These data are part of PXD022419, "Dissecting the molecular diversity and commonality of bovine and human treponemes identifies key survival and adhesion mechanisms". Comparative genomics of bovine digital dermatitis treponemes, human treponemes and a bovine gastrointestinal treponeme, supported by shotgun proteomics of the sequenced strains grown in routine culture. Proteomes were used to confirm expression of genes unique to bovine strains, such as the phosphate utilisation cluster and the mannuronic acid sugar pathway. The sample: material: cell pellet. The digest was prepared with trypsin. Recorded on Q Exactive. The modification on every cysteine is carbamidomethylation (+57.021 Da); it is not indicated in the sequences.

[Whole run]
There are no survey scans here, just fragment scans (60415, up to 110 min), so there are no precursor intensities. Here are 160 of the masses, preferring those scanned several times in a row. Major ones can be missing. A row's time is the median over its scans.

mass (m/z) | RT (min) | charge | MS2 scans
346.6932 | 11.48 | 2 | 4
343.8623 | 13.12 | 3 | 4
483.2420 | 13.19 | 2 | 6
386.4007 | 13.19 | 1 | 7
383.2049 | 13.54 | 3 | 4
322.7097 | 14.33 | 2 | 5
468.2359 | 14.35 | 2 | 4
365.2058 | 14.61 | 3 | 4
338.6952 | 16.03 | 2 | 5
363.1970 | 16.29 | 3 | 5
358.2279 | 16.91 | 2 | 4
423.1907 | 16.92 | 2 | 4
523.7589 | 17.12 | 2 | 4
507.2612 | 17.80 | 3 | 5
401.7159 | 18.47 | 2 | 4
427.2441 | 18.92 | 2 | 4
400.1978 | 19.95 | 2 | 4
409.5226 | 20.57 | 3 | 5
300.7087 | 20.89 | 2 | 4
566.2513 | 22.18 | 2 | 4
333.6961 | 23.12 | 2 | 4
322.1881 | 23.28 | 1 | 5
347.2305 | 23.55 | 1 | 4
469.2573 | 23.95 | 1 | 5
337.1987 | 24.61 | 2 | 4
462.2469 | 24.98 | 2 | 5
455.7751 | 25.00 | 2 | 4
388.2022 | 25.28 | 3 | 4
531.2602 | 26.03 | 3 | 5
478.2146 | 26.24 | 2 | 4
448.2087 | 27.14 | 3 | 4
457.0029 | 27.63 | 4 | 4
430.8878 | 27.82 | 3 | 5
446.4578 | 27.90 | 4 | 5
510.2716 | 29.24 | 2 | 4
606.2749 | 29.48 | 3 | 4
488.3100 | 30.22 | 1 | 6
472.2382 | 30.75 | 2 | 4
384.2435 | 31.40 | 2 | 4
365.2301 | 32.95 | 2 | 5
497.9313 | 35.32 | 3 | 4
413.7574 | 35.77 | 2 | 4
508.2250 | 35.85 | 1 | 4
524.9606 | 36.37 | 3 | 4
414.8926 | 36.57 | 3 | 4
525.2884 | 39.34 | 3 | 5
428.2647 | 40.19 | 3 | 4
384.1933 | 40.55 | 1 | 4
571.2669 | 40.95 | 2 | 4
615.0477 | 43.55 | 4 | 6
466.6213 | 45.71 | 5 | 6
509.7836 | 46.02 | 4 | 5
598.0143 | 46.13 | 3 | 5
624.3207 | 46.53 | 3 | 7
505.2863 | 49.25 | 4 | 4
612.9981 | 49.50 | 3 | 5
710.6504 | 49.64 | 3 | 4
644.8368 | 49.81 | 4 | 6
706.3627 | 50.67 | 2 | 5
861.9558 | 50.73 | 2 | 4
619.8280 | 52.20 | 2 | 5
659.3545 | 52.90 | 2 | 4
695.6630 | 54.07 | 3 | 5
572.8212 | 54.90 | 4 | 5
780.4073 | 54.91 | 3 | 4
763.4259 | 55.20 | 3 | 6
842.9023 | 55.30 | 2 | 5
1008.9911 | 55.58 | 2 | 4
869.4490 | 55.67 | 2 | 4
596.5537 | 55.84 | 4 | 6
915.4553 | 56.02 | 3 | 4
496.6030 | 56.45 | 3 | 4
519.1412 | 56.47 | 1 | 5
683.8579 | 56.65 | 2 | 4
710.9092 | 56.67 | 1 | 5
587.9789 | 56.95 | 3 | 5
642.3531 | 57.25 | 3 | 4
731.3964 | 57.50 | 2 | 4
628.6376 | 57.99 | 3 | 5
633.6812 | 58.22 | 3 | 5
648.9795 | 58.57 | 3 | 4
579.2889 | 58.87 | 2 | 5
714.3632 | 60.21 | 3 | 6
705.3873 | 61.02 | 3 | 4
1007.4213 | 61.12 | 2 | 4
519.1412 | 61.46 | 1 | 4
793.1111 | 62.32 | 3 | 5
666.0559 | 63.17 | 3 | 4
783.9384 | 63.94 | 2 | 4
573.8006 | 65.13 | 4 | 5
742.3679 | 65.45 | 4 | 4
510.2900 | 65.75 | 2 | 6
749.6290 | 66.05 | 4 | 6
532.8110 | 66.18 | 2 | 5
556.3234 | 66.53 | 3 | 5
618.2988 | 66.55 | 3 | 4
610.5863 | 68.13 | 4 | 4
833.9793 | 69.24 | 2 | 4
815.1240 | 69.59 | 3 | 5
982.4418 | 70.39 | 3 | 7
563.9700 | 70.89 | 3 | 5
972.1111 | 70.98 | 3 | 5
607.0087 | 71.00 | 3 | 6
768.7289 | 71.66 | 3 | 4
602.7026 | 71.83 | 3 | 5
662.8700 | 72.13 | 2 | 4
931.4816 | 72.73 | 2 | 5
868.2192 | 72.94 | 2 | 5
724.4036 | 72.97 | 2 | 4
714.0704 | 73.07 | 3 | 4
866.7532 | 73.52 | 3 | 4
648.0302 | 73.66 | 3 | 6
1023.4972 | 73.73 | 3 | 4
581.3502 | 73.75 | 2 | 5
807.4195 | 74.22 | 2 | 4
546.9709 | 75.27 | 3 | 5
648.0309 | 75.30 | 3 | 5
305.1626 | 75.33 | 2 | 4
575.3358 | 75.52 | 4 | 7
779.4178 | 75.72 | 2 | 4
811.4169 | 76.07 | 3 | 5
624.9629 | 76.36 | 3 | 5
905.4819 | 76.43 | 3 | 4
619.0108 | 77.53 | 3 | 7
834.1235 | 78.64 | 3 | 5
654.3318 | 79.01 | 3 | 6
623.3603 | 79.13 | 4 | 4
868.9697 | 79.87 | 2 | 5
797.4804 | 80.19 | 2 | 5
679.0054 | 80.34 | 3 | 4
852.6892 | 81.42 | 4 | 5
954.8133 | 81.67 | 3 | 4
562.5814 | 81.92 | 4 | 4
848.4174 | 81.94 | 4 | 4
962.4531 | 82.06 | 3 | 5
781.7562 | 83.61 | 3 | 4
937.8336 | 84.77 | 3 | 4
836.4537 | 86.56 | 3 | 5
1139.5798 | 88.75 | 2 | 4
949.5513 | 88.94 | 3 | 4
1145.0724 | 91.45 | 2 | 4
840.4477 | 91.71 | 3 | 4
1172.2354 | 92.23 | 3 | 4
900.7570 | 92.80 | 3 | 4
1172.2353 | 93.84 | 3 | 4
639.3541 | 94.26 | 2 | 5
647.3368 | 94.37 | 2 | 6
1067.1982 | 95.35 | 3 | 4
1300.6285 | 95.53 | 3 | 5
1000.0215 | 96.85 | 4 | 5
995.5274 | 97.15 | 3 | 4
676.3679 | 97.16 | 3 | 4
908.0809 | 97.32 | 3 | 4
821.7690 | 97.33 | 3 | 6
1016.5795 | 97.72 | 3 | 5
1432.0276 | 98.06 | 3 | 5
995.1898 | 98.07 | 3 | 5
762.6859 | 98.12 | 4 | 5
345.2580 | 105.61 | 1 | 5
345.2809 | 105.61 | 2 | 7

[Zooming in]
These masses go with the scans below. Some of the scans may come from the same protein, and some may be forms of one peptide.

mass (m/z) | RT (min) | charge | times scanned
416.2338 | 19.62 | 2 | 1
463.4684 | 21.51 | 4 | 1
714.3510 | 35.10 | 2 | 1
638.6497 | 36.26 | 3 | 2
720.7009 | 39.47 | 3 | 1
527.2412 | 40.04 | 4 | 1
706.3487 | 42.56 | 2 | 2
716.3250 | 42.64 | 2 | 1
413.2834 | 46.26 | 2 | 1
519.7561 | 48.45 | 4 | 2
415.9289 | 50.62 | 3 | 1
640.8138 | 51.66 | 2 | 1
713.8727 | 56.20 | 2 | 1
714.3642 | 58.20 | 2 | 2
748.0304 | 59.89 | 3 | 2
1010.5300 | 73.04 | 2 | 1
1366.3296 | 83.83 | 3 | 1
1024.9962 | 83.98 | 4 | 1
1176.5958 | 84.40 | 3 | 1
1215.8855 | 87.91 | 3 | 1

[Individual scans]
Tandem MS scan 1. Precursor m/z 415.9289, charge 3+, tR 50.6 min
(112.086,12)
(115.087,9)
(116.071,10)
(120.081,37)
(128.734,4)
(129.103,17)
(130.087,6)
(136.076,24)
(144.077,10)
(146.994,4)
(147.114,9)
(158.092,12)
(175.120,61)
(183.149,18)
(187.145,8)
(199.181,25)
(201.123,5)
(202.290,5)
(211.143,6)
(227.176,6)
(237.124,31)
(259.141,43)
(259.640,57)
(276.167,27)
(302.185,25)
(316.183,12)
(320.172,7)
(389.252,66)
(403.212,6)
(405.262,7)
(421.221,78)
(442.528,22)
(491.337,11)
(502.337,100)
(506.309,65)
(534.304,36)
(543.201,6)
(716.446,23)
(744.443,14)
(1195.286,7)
Fragment assignments: 502.337: y4, 421.221: b3, 389.252: y3, 506.309: a4, 175.120: y1, 259.141: y2-NH3, 534.304: b4, 237.124: a2, 276.167: y2, 199.181: internal IL-CO, 136.076: imm. Y, 716.446: a6, 183.149: internal IP-CO, 744.443: b6, 158.092: y1-NH3, 112.086: imm. R-NH3, 316.183: b5(2+), 491.337: y8(2+), 320.172: internal YR, 227.176: internal IL, 211.143: internal IP, 403.212: b3-H2O
Suggested sequence: TYRIPILITR (0.99)
Source protein: exo-alpha-sialidase (FUT82_13880, A0AAE6M7P1, Treponema phagedenis)

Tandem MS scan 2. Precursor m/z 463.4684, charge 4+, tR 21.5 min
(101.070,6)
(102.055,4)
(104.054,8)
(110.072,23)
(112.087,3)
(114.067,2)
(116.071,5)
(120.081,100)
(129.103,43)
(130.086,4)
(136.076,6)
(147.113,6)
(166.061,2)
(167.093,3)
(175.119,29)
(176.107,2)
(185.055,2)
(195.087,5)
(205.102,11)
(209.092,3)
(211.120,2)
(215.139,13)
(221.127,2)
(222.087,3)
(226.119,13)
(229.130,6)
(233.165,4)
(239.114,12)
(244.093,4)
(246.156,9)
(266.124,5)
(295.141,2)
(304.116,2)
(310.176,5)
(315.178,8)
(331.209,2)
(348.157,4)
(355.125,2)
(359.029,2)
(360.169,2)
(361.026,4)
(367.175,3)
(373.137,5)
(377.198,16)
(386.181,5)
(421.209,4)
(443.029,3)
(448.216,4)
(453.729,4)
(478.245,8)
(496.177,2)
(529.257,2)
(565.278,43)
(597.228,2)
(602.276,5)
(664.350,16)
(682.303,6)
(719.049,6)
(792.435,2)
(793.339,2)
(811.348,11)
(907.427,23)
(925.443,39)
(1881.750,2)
Fragment assignments: 120.081: imm. F, 565.278: y5, 175.119: y1, 110.072: imm. H, 377.198: y3, 664.350: y6, 239.114: internal TH, 246.156: y2, 478.245: y4, 104.054: imm. M, 229.130: y2-NH3, 101.070: imm. Q, 386.181: b3, 266.124: internal HQ, 244.093: internal QD, 367.175: y13(4+), 112.087: imm. R-NH3, 496.177: internal HQDD, 360.169: y3-NH3, 792.435: y7, 211.120: internal TH-CO, 221.127: a2
Suggested sequence: FTHQDDNSNKVSTMAR (0.99)
Source protein: exo-alpha-sialidase (FUT82_13880, A0AAE6M7P1, Treponema phagedenis)

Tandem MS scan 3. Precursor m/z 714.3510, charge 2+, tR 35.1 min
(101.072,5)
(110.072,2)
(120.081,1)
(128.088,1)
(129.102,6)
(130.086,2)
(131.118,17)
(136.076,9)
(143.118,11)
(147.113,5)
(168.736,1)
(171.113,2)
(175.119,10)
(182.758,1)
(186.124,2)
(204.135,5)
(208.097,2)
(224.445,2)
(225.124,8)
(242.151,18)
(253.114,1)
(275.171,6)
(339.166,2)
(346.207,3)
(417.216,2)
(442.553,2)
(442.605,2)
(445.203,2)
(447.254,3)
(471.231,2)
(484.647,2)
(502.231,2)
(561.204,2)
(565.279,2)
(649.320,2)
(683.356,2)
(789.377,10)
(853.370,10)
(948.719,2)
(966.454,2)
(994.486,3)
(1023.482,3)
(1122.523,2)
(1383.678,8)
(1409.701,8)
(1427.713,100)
Fragment assignments: 242.151: b2, 853.370: y9, 789.377: y9-CH4SO, 136.076: imm. Y, 225.124: b2-NH3, 129.102: y1-H2O, 275.171: y3, 101.072: imm. Q, 204.135: y2, 147.113: y1, 1023.482: y11, 447.254: y5, 346.207: y4, 649.320: y7, 966.454: y10, 130.086: y1-NH3, 186.124: y2-H2O, 445.203: b4-NH3
Suggested sequence: LQYGIGM[Oxidation]SDTAAGK (0.99)
Source protein: exo-alpha-sialidase (FUT82_13880, A0AAE6M7P1, Treponema phagedenis)

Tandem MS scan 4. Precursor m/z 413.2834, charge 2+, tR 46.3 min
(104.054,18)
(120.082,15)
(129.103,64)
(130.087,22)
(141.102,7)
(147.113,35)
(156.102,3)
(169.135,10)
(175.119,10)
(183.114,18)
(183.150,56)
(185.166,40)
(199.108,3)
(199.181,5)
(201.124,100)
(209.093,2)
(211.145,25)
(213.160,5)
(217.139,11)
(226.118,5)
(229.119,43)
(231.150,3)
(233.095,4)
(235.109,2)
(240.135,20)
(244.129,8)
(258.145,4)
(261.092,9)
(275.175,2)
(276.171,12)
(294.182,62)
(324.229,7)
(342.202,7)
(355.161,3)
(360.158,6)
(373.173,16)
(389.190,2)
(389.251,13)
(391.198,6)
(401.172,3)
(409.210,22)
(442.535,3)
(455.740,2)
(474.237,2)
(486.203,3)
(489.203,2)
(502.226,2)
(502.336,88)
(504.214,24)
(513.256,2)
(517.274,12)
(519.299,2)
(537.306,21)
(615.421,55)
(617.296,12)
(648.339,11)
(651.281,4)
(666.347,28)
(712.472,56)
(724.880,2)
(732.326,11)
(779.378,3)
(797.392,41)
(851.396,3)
Against scan 1, this peptide measures about 420.21 Da lighter. The peaks in common include scan 1's y1, y3 and y4. Shifted by that mass: that scan's b6 to 324.229 (b3 here).
Fragment assignments: 502.336: y4, 183.150: a2, 712.472: y6, 615.421: y5, 211.145: b2, 389.251: y3, 175.119: y1, 324.229: b3
Suggested sequence: IPILITR (0.98)
Source protein: exo-alpha-sialidase (FUT82_13880, A0AAE6M7P1, Treponema phagedenis)
Another precursor seems to contribute: VLDLMEKDFK (3+, m/z 413.22): 147.113: y1, 213.160: b2, 294.182: y2, 409.210: y3, 537.306: y4, 666.347: y5, 797.392: y6

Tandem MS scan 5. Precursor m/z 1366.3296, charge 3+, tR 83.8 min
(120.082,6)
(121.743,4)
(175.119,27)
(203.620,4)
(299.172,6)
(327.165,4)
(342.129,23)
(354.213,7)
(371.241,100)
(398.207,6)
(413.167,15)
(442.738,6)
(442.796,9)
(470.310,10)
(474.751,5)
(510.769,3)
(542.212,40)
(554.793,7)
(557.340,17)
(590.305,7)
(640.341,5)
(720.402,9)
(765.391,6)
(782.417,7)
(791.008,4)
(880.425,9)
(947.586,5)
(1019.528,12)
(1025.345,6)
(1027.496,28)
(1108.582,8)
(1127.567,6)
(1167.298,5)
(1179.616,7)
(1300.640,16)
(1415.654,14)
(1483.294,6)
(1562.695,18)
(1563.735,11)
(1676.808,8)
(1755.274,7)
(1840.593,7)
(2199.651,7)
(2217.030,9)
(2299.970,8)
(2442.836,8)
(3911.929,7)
Fragment assignments: 371.241: y3, 542.212: internal PEDAE, 1027.496: y8, 175.119: y1, 342.129: internal PED, 557.340: y5, 1300.640: y11, 413.167: internal PEDA, 1415.654: y12, 1019.528: b10-H2O, 470.310: y4, 880.425: y7, 720.402: y6, 2217.030: y19, 1108.582: b11, 1179.616: b12, 554.793: y9-H2O(2+), 782.417: b7, 354.213: y3-NH3, 765.391: b7-NH3, 398.207: internal PSAAA, 120.082: imm. F, 299.172: b3, 327.165: internal PSAA
Suggested sequence: LQGLQQNPSAAAIESLCVPEDAEIFDSSVFCYSVPVR (0.90)
Source protein: exo-alpha-sialidase (FUT82_13880, A0AAE6M7P1, Treponema phagedenis)

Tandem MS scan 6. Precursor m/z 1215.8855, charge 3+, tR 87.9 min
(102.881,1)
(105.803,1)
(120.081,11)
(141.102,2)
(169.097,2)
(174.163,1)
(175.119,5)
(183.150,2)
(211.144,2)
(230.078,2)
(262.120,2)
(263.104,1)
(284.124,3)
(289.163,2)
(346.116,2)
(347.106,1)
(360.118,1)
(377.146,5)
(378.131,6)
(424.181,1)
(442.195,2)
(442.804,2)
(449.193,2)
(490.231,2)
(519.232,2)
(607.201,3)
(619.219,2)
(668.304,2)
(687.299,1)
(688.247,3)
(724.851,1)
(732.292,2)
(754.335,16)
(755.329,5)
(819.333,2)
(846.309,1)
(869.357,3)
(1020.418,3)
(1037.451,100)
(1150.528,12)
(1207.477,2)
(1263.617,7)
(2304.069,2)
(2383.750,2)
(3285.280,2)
Fragment assignments: 1037.451: y9, 754.335: y6, 1150.528: y10, 120.081: imm. F, 1263.617: y11, 378.131: internal DFD, 175.119: y1, 377.146: internal FND, 869.357: y7, 284.124: internal PAD, 1020.418: y9-NH3, 183.150: internal PI-CO, 211.144: internal PI, 819.333: b8, 449.193: y3, 1207.477: b11, 141.102: internal PA-CO, 732.292: b7, 230.078: internal ND, 289.163: y2, 519.232: y9(2+), 490.231: internal LFND, 169.097: internal PA, 442.195: internal PADSA, 262.120: internal FN, 263.104: internal DF, 347.106: internal ADC
Suggested sequence: ISADCGQSWSDPILFNDFDDVLIPADSAFCNR (0.90)
Source protein: exo-alpha-sialidase (FUT82_13880, A0AAE6M7P1, Treponema phagedenis)

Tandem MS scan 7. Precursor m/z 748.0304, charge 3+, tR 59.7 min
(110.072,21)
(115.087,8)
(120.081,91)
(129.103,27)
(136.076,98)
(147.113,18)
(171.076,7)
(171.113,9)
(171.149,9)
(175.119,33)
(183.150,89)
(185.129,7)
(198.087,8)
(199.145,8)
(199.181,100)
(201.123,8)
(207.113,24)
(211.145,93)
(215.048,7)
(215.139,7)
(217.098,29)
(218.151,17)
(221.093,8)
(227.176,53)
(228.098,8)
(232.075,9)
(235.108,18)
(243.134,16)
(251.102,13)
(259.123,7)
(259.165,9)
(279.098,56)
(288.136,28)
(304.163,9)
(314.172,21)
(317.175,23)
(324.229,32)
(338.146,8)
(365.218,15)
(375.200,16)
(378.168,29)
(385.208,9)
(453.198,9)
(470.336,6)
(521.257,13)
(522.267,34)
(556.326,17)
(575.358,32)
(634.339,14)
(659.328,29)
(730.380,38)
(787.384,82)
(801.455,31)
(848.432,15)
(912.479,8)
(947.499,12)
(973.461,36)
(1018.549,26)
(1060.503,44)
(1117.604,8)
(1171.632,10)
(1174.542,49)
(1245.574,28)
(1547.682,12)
Fragment assignments: 199.181: a2, 136.076: imm. Y, 120.081: imm. F, 787.384: y7, 227.176: b2, 1174.542: y10, 1060.503: y9, 973.461: y8, 522.267: y4, 175.119: y1, 217.098: internal FS-H2O, 659.328: y5, 1245.574: y11, 207.113: internal FS-CO, 110.072: imm. H, 235.108: internal FS, 375.200: y3, 1547.682: y15, 304.163: y2, 221.093: internal YG
Suggested sequence: LLFSAYGGSTANSWGAHFAER (0.99)
Source protein: exo-alpha-sialidase (FUT82_13880, A0AAE6M7P1, Treponema phagedenis)
Another precursor seems to contribute: YDVVAVVDLSTDAK (2+, m/z 747.89): 147.113: y1, 218.151: y2, 279.098: b2, 378.168: b3, 521.257: y5, 634.339: y6, 848.432: y8, 1018.549: y10

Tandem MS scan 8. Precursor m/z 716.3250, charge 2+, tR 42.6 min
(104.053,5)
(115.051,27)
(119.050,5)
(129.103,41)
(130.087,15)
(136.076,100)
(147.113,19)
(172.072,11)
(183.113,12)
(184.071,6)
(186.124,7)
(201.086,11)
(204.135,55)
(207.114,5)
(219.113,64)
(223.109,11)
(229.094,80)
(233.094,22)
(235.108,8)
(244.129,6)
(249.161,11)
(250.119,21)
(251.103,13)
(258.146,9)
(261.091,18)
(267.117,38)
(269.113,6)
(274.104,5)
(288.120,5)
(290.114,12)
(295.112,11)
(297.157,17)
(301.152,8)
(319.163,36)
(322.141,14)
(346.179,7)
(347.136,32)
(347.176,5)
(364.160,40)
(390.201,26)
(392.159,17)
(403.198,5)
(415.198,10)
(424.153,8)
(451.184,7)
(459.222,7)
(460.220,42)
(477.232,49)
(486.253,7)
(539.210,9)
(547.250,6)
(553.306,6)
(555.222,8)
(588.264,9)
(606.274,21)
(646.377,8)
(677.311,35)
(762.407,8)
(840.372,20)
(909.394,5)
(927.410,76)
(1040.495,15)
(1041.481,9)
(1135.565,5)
Fragment assignments: 136.076: imm. Y, 229.094: b3, 927.410: y9, 204.135: y2, 477.232: y5, 129.103: y1-H2O, 364.160: a4, 319.163: y3, 677.311: y7, 115.051: b2, 390.201: y4, 233.094: internal SY-H2O, 606.274: y6, 840.372: y8, 147.113: y1, 392.159: b4, 130.087: y1-NH3, 1040.495: y10, 322.141: internal SYA, 251.103: internal SY, 172.072: internal GN, 223.109: internal SY-CO, 201.086: internal AE, 588.264: y6-H2O, 301.152: y3-H2O, 235.108: internal YA, 186.124: y2-H2O, 451.184: internal SYAE, 459.222: y5-H2O, 288.120: internal AES, 909.394: y9-H2O, 274.104: internal SAD, 207.114: internal YA-CO
Suggested sequence: GGNYLSYAESADGK (0.99)
Source protein: exo-alpha-sialidase (FUT82_13880, A0AAE6M7P1, Treponema phagedenis)

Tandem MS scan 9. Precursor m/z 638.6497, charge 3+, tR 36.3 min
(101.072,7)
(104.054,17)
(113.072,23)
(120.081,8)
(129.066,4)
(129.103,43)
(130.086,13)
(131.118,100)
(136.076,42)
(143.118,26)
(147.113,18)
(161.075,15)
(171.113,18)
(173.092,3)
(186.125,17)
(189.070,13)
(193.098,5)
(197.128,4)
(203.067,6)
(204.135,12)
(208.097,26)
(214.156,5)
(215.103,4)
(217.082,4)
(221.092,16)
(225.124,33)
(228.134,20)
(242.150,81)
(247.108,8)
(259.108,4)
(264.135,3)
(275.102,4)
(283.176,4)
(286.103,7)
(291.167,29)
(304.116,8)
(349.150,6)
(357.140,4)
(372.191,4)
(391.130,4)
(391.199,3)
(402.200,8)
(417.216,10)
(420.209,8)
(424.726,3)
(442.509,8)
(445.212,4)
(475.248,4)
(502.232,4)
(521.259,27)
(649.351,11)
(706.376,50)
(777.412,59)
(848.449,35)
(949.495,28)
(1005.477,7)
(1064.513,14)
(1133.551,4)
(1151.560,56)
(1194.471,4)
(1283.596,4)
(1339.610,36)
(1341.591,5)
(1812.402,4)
Against scan 3, this peptide measures about 486.24 Da heavier. Recurring here: that scan's b2, y1 and y2. Shifted by that mass: that scan's y9 to 1339.610 (y14 here).
Fragment assignments: 242.150: b2, 777.412: y8, 1151.560: y12, 706.376: y7, 129.103: y1-H2O, 136.076: imm. Y, 1339.610: y14, 848.449: y9, 225.124: b2-NH3, 291.167: y3, 949.495: y10, 521.259: y5, 143.118: internal GI-CO, 228.134: internal GIG, 171.113: internal GI, 147.113: y1, 104.054: imm. M, 186.125: y2-H2O, 221.092: internal YG, 161.075: internal GM-CO, 1064.513: y11, 189.070: internal GM, 130.086: y1-NH3, 204.135: y2, 649.351: y6, 402.200: y4-H2O, 420.209: y4, 304.116: internal SDT, 286.103: internal SDT-H2O, 101.072: imm. Q, 203.067: internal SD, 349.150: internal QYG, 193.098: internal YG-CO, 214.156: a2, 129.066: internal AG, 475.248: y10(2+), 445.212: b4-NH3, 391.130: internal GMSD, 217.082: internal DT, 1133.551: y12-H2O, 424.726: y9(2+), 391.199: internal YGIG, 173.092: internal TA
Suggested sequence: LQYGIGMSDTAAGKTESGK (0.99)
Source protein: exo-alpha-sialidase (FUT82_13880, A0AAE6M7P1, Treponema phagedenis)

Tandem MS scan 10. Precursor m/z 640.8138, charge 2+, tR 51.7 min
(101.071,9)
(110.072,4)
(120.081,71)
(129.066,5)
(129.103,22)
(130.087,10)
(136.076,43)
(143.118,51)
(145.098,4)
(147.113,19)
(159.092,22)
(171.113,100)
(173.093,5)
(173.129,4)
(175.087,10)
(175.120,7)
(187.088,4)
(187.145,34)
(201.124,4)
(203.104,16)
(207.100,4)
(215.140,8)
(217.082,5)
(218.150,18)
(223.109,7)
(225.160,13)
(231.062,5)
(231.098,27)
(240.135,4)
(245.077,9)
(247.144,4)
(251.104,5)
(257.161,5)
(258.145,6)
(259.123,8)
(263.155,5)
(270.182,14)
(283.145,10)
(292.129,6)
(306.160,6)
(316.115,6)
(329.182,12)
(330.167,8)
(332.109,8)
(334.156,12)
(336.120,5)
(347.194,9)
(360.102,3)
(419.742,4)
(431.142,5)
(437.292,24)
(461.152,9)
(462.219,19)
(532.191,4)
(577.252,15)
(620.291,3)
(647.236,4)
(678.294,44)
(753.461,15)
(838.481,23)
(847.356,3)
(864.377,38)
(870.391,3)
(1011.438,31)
Fragment assignments: 171.113: b2, 120.081: imm. F, 143.118: a2, 678.294: y6, 864.377: y7, 1011.438: y8, 129.103: y1-H2O, 159.092: imm. W, 462.219: y4, 147.113: y1, 218.150: y2, 577.252: y5, 270.182: b3, 329.182: y3-H2O, 334.156: internal FW, 130.087: y1-NH3, 245.077: internal DE, 347.194: y3, 461.152: internal TDDE, 330.167: y3-NH3, 332.109: internal TDD, 306.160: internal FW-CO, 316.115: internal DEA, 217.082: internal TD, 231.062: internal DD, 431.142: internal DDEA, 247.144: internal VF, 201.124: y2-NH3, 360.102: internal DDE, 847.356: y7-NH3
Suggested sequence: VAVFWTDDEAK (0.99)
Source protein: exo-alpha-sialidase (FUT82_13880, A0AAE6M7P1, Treponema phagedenis)

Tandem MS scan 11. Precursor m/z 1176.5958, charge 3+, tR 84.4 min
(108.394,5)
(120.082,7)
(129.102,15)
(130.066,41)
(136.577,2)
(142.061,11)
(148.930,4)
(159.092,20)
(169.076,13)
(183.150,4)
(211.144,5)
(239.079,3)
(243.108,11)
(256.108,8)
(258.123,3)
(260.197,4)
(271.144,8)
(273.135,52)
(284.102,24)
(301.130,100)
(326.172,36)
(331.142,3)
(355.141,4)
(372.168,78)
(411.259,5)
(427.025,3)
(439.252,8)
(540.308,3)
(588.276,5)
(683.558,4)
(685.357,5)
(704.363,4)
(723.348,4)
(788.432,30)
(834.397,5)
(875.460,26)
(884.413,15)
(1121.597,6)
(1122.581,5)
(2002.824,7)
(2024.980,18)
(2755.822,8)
Fragment assignments: 301.130: b2, 372.168: b3, 273.135: a2, 326.172: internal PLD, 788.432: y7, 875.460: y8, 284.102: b2-NH3, 159.092: imm. W, 2024.980: y19, 129.102: y1-H2O, 439.252: internal PLDI, 120.082: imm. F, 1121.597: y10, 211.144: internal PL, 355.141: b3-NH3, 183.150: internal PL-CO, 260.197: y2, 258.123: internal WA, 331.142: internal CGL
Suggested sequence: NWAAPLDITYMVKPADELSGSFFVSPTCGLLK (0.60)
Source protein: exo-alpha-sialidase (FUT82_13880, A0AAE6M7P1, Treponema phagedenis), if the peptide is right

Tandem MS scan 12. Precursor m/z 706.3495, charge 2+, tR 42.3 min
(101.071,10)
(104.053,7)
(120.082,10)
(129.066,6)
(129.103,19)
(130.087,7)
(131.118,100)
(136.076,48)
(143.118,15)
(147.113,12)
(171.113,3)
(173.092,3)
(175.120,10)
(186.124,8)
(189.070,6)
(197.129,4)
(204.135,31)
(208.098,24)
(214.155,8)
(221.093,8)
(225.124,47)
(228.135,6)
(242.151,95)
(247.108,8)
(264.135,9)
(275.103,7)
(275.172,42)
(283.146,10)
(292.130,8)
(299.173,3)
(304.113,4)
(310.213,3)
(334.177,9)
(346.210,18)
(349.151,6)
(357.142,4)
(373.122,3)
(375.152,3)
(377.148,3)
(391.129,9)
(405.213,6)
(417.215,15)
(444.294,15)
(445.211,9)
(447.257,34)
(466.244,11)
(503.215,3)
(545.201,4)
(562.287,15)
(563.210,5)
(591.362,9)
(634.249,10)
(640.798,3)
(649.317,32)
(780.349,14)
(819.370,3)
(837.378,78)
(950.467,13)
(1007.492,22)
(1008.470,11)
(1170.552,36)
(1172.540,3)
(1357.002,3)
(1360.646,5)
Relative to scan 3, the neutral mass is about 16.00 Da lighter. Shared peaks include scan 3's b2, y1, y2, y3, y4, y5 and y7. Moved by the same mass: that scan's y9 to 837.378, y10 to 950.467, y11 to 1007.492.
Fragment assignments: 242.151: b2, 837.378: y9, 136.076: imm. Y, 225.124: b2-NH3, 275.172: y3, 1170.552: y12, 447.257: y5, 649.317: y7, 204.135: y2, 1007.492: y11, 129.103: y1-H2O, 346.210: y4, 143.118: internal GI-CO, 562.287: y6, 780.349: y8, 950.467: y10, 147.113: y1, 101.071: imm. Q, 391.129: internal GMSD, 334.177: internal YGI, 264.135: internal QY-CO, 445.211: b4-NH3, 186.124: y2-H2O, 292.130: internal QY, 221.093: internal YG, 214.155: a2, 130.087: y1-NH3, 104.053: imm. M, 228.135: internal GIG, 405.213: b3, 349.151: internal QYG, 129.066: internal AG, 189.070: internal GM, 304.113: internal SDT, 819.370: y9-H2O, 640.798: y13-H2O(2+), 171.113: internal GI, 173.092: internal TA, 375.152: internal SDTA
Suggested sequence: LQYGIGMSDTAAGK (0.99)
Source protein: exo-alpha-sialidase (FUT82_13880, A0AAE6M7P1, Treponema phagedenis)

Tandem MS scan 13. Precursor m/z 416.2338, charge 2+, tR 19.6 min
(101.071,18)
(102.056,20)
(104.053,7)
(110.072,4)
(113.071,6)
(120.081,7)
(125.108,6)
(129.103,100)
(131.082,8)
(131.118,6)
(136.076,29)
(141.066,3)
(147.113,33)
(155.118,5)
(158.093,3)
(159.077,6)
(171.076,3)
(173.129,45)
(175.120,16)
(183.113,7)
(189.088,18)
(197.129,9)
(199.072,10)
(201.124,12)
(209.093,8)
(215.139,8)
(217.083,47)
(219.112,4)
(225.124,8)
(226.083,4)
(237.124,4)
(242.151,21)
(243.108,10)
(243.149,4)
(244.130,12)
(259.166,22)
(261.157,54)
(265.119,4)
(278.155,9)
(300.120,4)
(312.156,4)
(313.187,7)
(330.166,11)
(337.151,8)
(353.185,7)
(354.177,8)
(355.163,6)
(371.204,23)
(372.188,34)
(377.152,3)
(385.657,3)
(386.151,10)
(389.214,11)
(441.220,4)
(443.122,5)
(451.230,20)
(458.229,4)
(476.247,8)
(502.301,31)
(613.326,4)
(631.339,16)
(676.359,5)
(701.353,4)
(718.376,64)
Fragment assignments: 129.103: y1-H2O, 718.376: y6, 261.157: y2, 173.129: a2, 372.188: y3-NH3, 147.113: y1, 502.301: y4, 371.204: y3-H2O, 102.056: imm. E, 101.071: imm. Q, 631.339: y5, 244.130: y2-NH3, 201.124: b2, 330.166: b3, 389.214: y3, 183.113: b2-H2O, 312.156: b3-H2O, 458.229: internal SELQ, 701.353: y6-NH3, 613.326: y5-H2O
Suggested sequence: LSELQNK (0.99)
Source protein: exo-alpha-sialidase (FUT82_13880, A0AAE6M7P1, Treponema phagedenis)

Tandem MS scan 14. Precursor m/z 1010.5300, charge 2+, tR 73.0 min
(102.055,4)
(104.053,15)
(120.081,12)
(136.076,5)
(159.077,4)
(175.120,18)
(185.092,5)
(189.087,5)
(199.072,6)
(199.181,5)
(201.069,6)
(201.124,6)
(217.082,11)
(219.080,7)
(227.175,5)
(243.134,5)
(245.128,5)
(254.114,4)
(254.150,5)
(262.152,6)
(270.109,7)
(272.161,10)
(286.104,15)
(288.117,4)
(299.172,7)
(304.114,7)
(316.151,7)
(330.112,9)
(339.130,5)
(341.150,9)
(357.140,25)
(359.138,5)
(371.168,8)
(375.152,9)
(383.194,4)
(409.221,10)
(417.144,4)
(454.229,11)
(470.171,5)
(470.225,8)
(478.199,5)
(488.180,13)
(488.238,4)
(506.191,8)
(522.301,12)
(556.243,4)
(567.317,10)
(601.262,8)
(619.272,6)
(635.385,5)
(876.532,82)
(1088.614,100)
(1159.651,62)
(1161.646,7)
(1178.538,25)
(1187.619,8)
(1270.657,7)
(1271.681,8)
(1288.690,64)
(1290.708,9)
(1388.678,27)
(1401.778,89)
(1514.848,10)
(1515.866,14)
Fragment assignments: 1088.614: y10, 1401.778: y13, 876.532: y8, 1288.690: y12, 1159.651: y11, 175.120: y1, 286.104: internal SES-H2O, 104.053: imm. M, 488.180: b5-H2O, 120.081: imm. F, 522.301: y4, 454.229: internal PDGAL, 217.082: internal SE, 272.161: internal SAI, 1514.848: y14, 567.317: internal PDGALI, 409.221: y3, 375.152: internal SESA, 330.112: b3-H2O, 506.191: b5, 601.262: b6-H2O, 270.109: internal PDG, 219.080: b2, 304.114: internal SES, 199.072: internal SE-H2O, 201.069: b2-H2O, 262.152: y2, 619.272: b6, 478.199: a5, 245.128: y2-NH3, 254.150: internal SAI-H2O, 189.087: internal SE-CO, 199.181: internal II-CO, 227.175: internal II, 635.385: y5, 243.134: internal IE, 417.144: b4-H2O, 102.055: imm. E, 159.077: internal SA, 288.117: internal ESA
Suggested sequence: MSESAIIEAPDGALIIFSR (0.99)
Source protein: exo-alpha-sialidase (FUT82_13880, A0AAE6M7P1, Treponema phagedenis)

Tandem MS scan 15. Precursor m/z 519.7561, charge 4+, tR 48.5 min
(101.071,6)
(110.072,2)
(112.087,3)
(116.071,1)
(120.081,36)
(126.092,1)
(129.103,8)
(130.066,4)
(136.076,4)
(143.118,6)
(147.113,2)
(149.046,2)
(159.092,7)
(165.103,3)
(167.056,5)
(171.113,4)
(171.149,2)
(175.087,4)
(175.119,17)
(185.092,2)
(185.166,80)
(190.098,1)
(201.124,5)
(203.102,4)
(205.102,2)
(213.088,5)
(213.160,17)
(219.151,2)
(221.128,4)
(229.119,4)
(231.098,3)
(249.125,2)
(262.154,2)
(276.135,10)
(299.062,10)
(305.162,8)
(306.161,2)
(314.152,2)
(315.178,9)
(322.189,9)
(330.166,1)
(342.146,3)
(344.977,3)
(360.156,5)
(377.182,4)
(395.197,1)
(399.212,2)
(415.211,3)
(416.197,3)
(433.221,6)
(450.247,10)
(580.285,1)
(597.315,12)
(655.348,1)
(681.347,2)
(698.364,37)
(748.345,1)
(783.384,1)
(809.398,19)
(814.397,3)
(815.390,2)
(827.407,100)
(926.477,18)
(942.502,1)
Fragment assignments: 120.081: imm. F, 175.119: y1, 159.092: imm. W, 143.118: a2, 101.071: imm. Q, 171.113: b2, 112.087: imm. R-NH3, 814.397: y6, 110.072: imm. H, 399.212: y3, 262.154: y2, 942.502: y7
Suggested sequence: VAVFWTDDEAKTWQHSR (0.90)
Source protein: exo-alpha-sialidase (FUT82_13880, A0AAE6M7P1, Treponema phagedenis)
Another precursor seems to contribute: LVETFQFR (2+, m/z 520.28): 213.160: b2, 322.189: y2, 450.247: y3, 597.315: y4, 698.364: y5, 827.407: y6, 926.477: y7

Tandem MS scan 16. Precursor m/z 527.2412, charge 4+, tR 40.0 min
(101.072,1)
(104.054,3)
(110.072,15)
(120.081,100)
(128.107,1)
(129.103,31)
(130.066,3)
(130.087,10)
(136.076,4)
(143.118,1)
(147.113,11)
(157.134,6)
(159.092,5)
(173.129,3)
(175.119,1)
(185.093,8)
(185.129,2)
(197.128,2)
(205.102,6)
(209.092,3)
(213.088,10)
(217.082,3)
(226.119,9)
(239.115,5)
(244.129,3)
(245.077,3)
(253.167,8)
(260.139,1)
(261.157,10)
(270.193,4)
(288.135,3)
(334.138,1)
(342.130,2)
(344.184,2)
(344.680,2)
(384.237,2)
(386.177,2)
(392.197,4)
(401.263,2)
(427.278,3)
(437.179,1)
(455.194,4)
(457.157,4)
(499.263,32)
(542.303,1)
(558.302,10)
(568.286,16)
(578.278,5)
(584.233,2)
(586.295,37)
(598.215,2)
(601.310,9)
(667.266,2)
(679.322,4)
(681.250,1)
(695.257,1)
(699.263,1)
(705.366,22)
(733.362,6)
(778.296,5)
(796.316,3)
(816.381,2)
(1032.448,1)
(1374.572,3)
Fragment assignments: 120.081: imm. F, 586.295: b5, 499.263: b4, 129.103: y1-H2O, 705.366: a6, 568.286: b5-H2O, 110.072: imm. H, 147.113: y1, 130.087: y1-NH3, 213.088: internal PD, 558.302: a5, 261.157: y2, 253.167: b2-NH3, 185.093: internal PD-CO, 733.362: b6, 239.115: internal TH, 578.278: y4, 159.092: imm. W, 392.197: y3, 679.322: y5, 457.157: internal PDED, 270.193: b2, 104.054: imm. M, 244.129: y2-NH3, 245.077: internal DE, 288.135: internal TW, 217.082: internal DT, 386.177: internal RND, 342.130: internal PDE, 816.381: y6, 384.237: b3, 1032.448: y8, 260.139: internal TW-CO
Suggested sequence: IRNDSFPDEDTHTWMNK (0.99)
Source protein: exo-alpha-sialidase (FUT82_13880, A0AAE6M7P1, Treponema phagedenis)

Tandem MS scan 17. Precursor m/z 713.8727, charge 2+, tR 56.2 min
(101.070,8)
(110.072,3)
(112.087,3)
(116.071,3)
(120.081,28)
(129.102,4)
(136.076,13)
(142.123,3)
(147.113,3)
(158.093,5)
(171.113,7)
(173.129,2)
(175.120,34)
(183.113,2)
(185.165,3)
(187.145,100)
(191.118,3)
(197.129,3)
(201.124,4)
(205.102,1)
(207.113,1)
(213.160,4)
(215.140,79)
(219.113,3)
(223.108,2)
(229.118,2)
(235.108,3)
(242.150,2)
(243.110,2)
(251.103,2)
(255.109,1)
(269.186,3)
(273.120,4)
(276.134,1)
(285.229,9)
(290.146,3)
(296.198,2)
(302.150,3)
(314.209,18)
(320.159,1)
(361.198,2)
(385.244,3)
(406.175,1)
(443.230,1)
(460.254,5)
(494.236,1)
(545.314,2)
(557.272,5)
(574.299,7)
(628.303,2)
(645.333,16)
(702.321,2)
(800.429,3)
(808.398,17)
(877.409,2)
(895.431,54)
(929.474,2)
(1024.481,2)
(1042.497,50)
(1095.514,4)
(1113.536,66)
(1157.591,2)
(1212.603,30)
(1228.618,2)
Fragment assignments: 187.145: a2, 215.140: b2, 1113.536: y10, 895.431: y8, 1042.497: y9, 175.120: y1, 1212.603: y11, 120.081: imm. F, 314.209: b3, 808.398: y7, 645.333: y6, 136.076: imm. Y, 171.113: internal VA, 574.299: y5, 460.254: y4, 557.272: y10(2+), 158.093: y1-NH3, 273.120: y2-NH3, 213.160: internal LV, 201.124: internal LD-CO, 385.244: b4, 112.087: imm. R-NH3, 219.113: internal AF, 191.118: internal AF-CO, 197.129: b2-H2O, 185.165: internal LV-CO, 290.146: y2, 235.108: internal FS, 296.198: b3-H2O, 229.118: internal LD, 223.108: internal SY-CO, 243.110: internal ANG, 251.103: internal SY, 1024.481: y9-H2O, 628.303: y6-NH3, 443.230: y4-NH3, 406.175: internal YANG, 207.113: internal FS-CO
Suggested sequence: TLVAFSYANGLDR (0.99)
Source protein: exo-alpha-sialidase (FUT82_13880, A0AAE6M7P1, Treponema phagedenis)

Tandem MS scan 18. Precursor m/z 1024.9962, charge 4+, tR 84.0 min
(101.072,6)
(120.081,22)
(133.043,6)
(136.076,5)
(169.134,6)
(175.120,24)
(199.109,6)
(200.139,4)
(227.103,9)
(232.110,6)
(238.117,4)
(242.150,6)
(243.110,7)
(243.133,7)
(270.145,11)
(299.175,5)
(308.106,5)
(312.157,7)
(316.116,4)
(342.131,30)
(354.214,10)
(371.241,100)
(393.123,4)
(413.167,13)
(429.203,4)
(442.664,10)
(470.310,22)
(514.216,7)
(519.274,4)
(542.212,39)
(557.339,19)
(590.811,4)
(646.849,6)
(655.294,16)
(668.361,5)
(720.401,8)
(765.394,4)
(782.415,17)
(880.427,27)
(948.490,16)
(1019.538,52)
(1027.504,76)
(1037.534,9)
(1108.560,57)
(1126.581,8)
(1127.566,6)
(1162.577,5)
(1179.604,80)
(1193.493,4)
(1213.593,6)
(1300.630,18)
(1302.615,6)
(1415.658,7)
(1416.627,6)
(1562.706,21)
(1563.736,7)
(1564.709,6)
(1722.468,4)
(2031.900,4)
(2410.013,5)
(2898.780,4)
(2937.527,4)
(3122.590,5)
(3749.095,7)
Same neutral mass as scan 5, in a different charge state and at about the same time. The peaks in common include scan 5's y3, y4, y5, y6, y7, y8, y11 and y12.
Fragment assignments: 371.241: y3, 1179.604: b12, 1027.504: y8, 1108.560: b11, 1019.538: b10-H2O, 542.212: internal PEDAE, 342.131: internal PED, 880.427: y7, 175.120: y1, 470.310: y4, 120.081: imm. F, 1562.706: y13, 557.339: y5, 1300.630: y11, 782.415: b7, 655.294: internal PEDAEI, 948.490: b9-H2O, 413.167: internal PEDA, 354.214: y3-NH3, 227.103: internal PE, 1037.534: b10, 1126.581: y9, 720.401: y6, 1415.658: y12, 243.110: internal QN, 243.133: internal IE, 199.109: internal PE-CO, 242.150: b2, 133.043: imm. C(cam), 1213.593: y10, 101.072: imm. Q, 136.076: imm. Y, 1162.577: b12-NH3, 308.106: internal FC, 299.175: b3, 668.361: b6, 765.394: b7-NH3
Suggested sequence: LQGLQQNPSAAAIESLCVPEDAEIFDSSVFCYSVPVR (0.99)
Source protein: exo-alpha-sialidase (FUT82_13880, A0AAE6M7P1, Treponema phagedenis)

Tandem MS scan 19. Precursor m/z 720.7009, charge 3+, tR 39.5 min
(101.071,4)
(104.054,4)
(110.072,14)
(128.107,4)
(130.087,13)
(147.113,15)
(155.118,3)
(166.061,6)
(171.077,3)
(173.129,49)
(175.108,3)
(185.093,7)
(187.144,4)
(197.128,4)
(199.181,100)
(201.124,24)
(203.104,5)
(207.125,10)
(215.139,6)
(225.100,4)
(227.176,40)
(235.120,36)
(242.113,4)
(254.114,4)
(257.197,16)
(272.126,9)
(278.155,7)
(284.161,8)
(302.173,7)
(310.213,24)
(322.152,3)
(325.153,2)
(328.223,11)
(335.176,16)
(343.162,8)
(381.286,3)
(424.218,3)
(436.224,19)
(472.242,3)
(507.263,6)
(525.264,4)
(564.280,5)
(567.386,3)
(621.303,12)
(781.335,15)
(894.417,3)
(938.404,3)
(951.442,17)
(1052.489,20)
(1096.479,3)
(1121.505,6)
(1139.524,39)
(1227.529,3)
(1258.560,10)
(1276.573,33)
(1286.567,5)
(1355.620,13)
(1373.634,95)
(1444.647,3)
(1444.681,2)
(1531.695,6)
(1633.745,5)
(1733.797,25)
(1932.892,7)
Fragment assignments: 199.181: a2, 1373.634: y14, 173.129: internal TV-CO, 227.176: b2, 1139.524: y12, 235.120: internal PH, 1276.573: y13, 1733.797: y18, 201.124: internal TV, 310.213: b3-H2O, 1052.489: y11, 436.224: y4, 951.442: y10, 335.176: y3, 781.335: y8, 147.113: y1, 110.072: imm. H, 1355.620: y14-H2O, 130.087: y1-NH3, 621.303: y7, 328.223: b3, 207.125: internal PH-CO, 1258.560: y13-H2O, 284.161: internal TVT-H2O, 185.093: internal TT-H2O, 302.173: internal TVT, 278.155: y2, 215.139: internal IT, 1121.505: y12-H2O, 507.263: y5, 1531.695: y16, 203.104: internal TT, 564.280: y6, 225.100: internal HS, 104.054: imm. M, 187.144: internal IT-CO, 197.128: internal IT-H2O, 894.417: y9, 175.108: internal TT-CO, 322.152: internal PHS, 1444.681: y15
Suggested sequence: IITVTTSAPHSTGLCGGATGMK (0.99)
Source protein: exo-alpha-sialidase (FUT82_13880, A0AAE6M7P1, Treponema phagedenis)

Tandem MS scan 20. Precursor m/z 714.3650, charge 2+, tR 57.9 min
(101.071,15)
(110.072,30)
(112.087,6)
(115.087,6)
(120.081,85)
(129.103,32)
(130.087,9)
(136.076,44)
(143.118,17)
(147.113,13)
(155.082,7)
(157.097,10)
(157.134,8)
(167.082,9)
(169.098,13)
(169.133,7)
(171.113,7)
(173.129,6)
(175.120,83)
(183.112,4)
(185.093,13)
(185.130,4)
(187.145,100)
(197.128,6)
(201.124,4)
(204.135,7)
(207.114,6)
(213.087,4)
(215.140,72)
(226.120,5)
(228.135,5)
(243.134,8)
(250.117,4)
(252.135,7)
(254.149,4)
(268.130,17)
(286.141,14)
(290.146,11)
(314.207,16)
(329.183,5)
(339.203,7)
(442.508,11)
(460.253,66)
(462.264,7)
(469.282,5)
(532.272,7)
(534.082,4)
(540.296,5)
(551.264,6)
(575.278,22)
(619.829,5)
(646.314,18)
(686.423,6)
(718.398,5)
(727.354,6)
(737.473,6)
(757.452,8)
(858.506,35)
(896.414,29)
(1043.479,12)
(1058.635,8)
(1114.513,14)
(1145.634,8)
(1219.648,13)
Compared with scan 17, this peptide measures about 0.98 Da heavier. Recurring here: that scan's b2, b3, y1, y2 and y4. Shifted by that mass: that scan's y5 to 575.278, y6 to 646.314, y8 to 896.414, y9 to 1043.479, y10 to 1114.513.
Fragment assignments: 187.145: a2, 120.081: imm. F, 175.120: y1, 215.140: b2, 460.253: y4, 136.076: imm. Y, 896.414: y8, 575.278: y5, 646.314: y6, 143.118: internal VA-CO, 314.207: b3, 286.141: internal N[Deamidated]GL, 1114.513: y10, 1043.479: y9, 290.146: y2, 171.113: internal VA, 197.128: b2-H2O, 112.087: imm. R-NH3
Suggested sequence: TLVAFSYAN[Deamidated]GLDR (0.99)
Source protein: exo-alpha-sialidase (FUT82_13880, A0AAE6M7P1, Treponema phagedenis)

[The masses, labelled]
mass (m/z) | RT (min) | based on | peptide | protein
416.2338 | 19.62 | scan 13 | LSELQNK | exo-alpha-sialidase (A0AAE6M7P1)
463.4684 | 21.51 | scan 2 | FTHQDDNSNKVSTMAR | exo-alpha-sialidase (A0AAE6M7P1)
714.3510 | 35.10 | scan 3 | LQYGIGM[Oxidation]SDTAAGK | exo-alpha-sialidase (A0AAE6M7P1)
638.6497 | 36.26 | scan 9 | LQYGIGMSDTAAGKTESGK | exo-alpha-sialidase (A0AAE6M7P1)
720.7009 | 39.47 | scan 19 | IITVTTSAPHSTGLCGGATGMK | exo-alpha-sialidase (A0AAE6M7P1)
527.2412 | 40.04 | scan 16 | IRNDSFPDEDTHTWMNK | exo-alpha-sialidase (A0AAE6M7P1)
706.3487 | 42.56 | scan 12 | LQYGIGMSDTAAGK | exo-alpha-sialidase (A0AAE6M7P1)
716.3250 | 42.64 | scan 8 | GGNYLSYAESADGK | exo-alpha-sialidase (A0AAE6M7P1)
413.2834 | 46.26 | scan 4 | IPILITR | exo-alpha-sialidase (A0AAE6M7P1)
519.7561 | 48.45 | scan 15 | VAVFWTDDEAKTWQHSR | exo-alpha-sialidase (A0AAE6M7P1)
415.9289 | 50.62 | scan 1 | TYRIPILITR | exo-alpha-sialidase (A0AAE6M7P1)
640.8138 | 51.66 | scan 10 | VAVFWTDDEAK | exo-alpha-sialidase (A0AAE6M7P1)
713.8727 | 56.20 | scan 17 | TLVAFSYANGLDR | exo-alpha-sialidase (A0AAE6M7P1)
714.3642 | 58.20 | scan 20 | TLVAFSYAN[Deamidated]GLDR | exo-alpha-sialidase (A0AAE6M7P1)
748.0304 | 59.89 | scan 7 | LLFSAYGGSTANSWGAHFAER | exo-alpha-sialidase (A0AAE6M7P1)
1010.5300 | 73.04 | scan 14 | MSESAIIEAPDGALIIFSR | exo-alpha-sialidase (A0AAE6M7P1)
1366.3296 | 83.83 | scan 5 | LQGLQQNPSAAAIESLCVPEDAEIFDSSVFCYSVPVR | exo-alpha-sialidase (A0AAE6M7P1)
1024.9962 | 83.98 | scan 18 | LQGLQQNPSAAAIESLCVPEDAEIFDSSVFCYSVPVR | exo-alpha-sialidase (A0AAE6M7P1)
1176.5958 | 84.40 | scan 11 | NWAAPLDITYMVKPADELSGSFFVSPTCGLLK (uncertain) | exo-alpha-sialidase (A0AAE6M7P1), if the peptide is right
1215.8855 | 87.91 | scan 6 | ISADCGQSWSDPILFNDFDDVLIPADSAFCNR | exo-alpha-sialidase (A0AAE6M7P1)

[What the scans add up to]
- Scans 1, 2, 3, 4, 5, 6, 7, 8, 9, 10, 12, 13, 14, 15, 16, 17, 18, 19 and 20: 16 peptides of exo-alpha-sialidase (FUT82_13880, A0AAE6M7P1, Treponema phagedenis). These scans cover residues 23-32, 45-133, 155-191, 195-211, 264-277, 318-355, 364-382 and 425-444 of its 525 residues. Scan 11 may belong here too.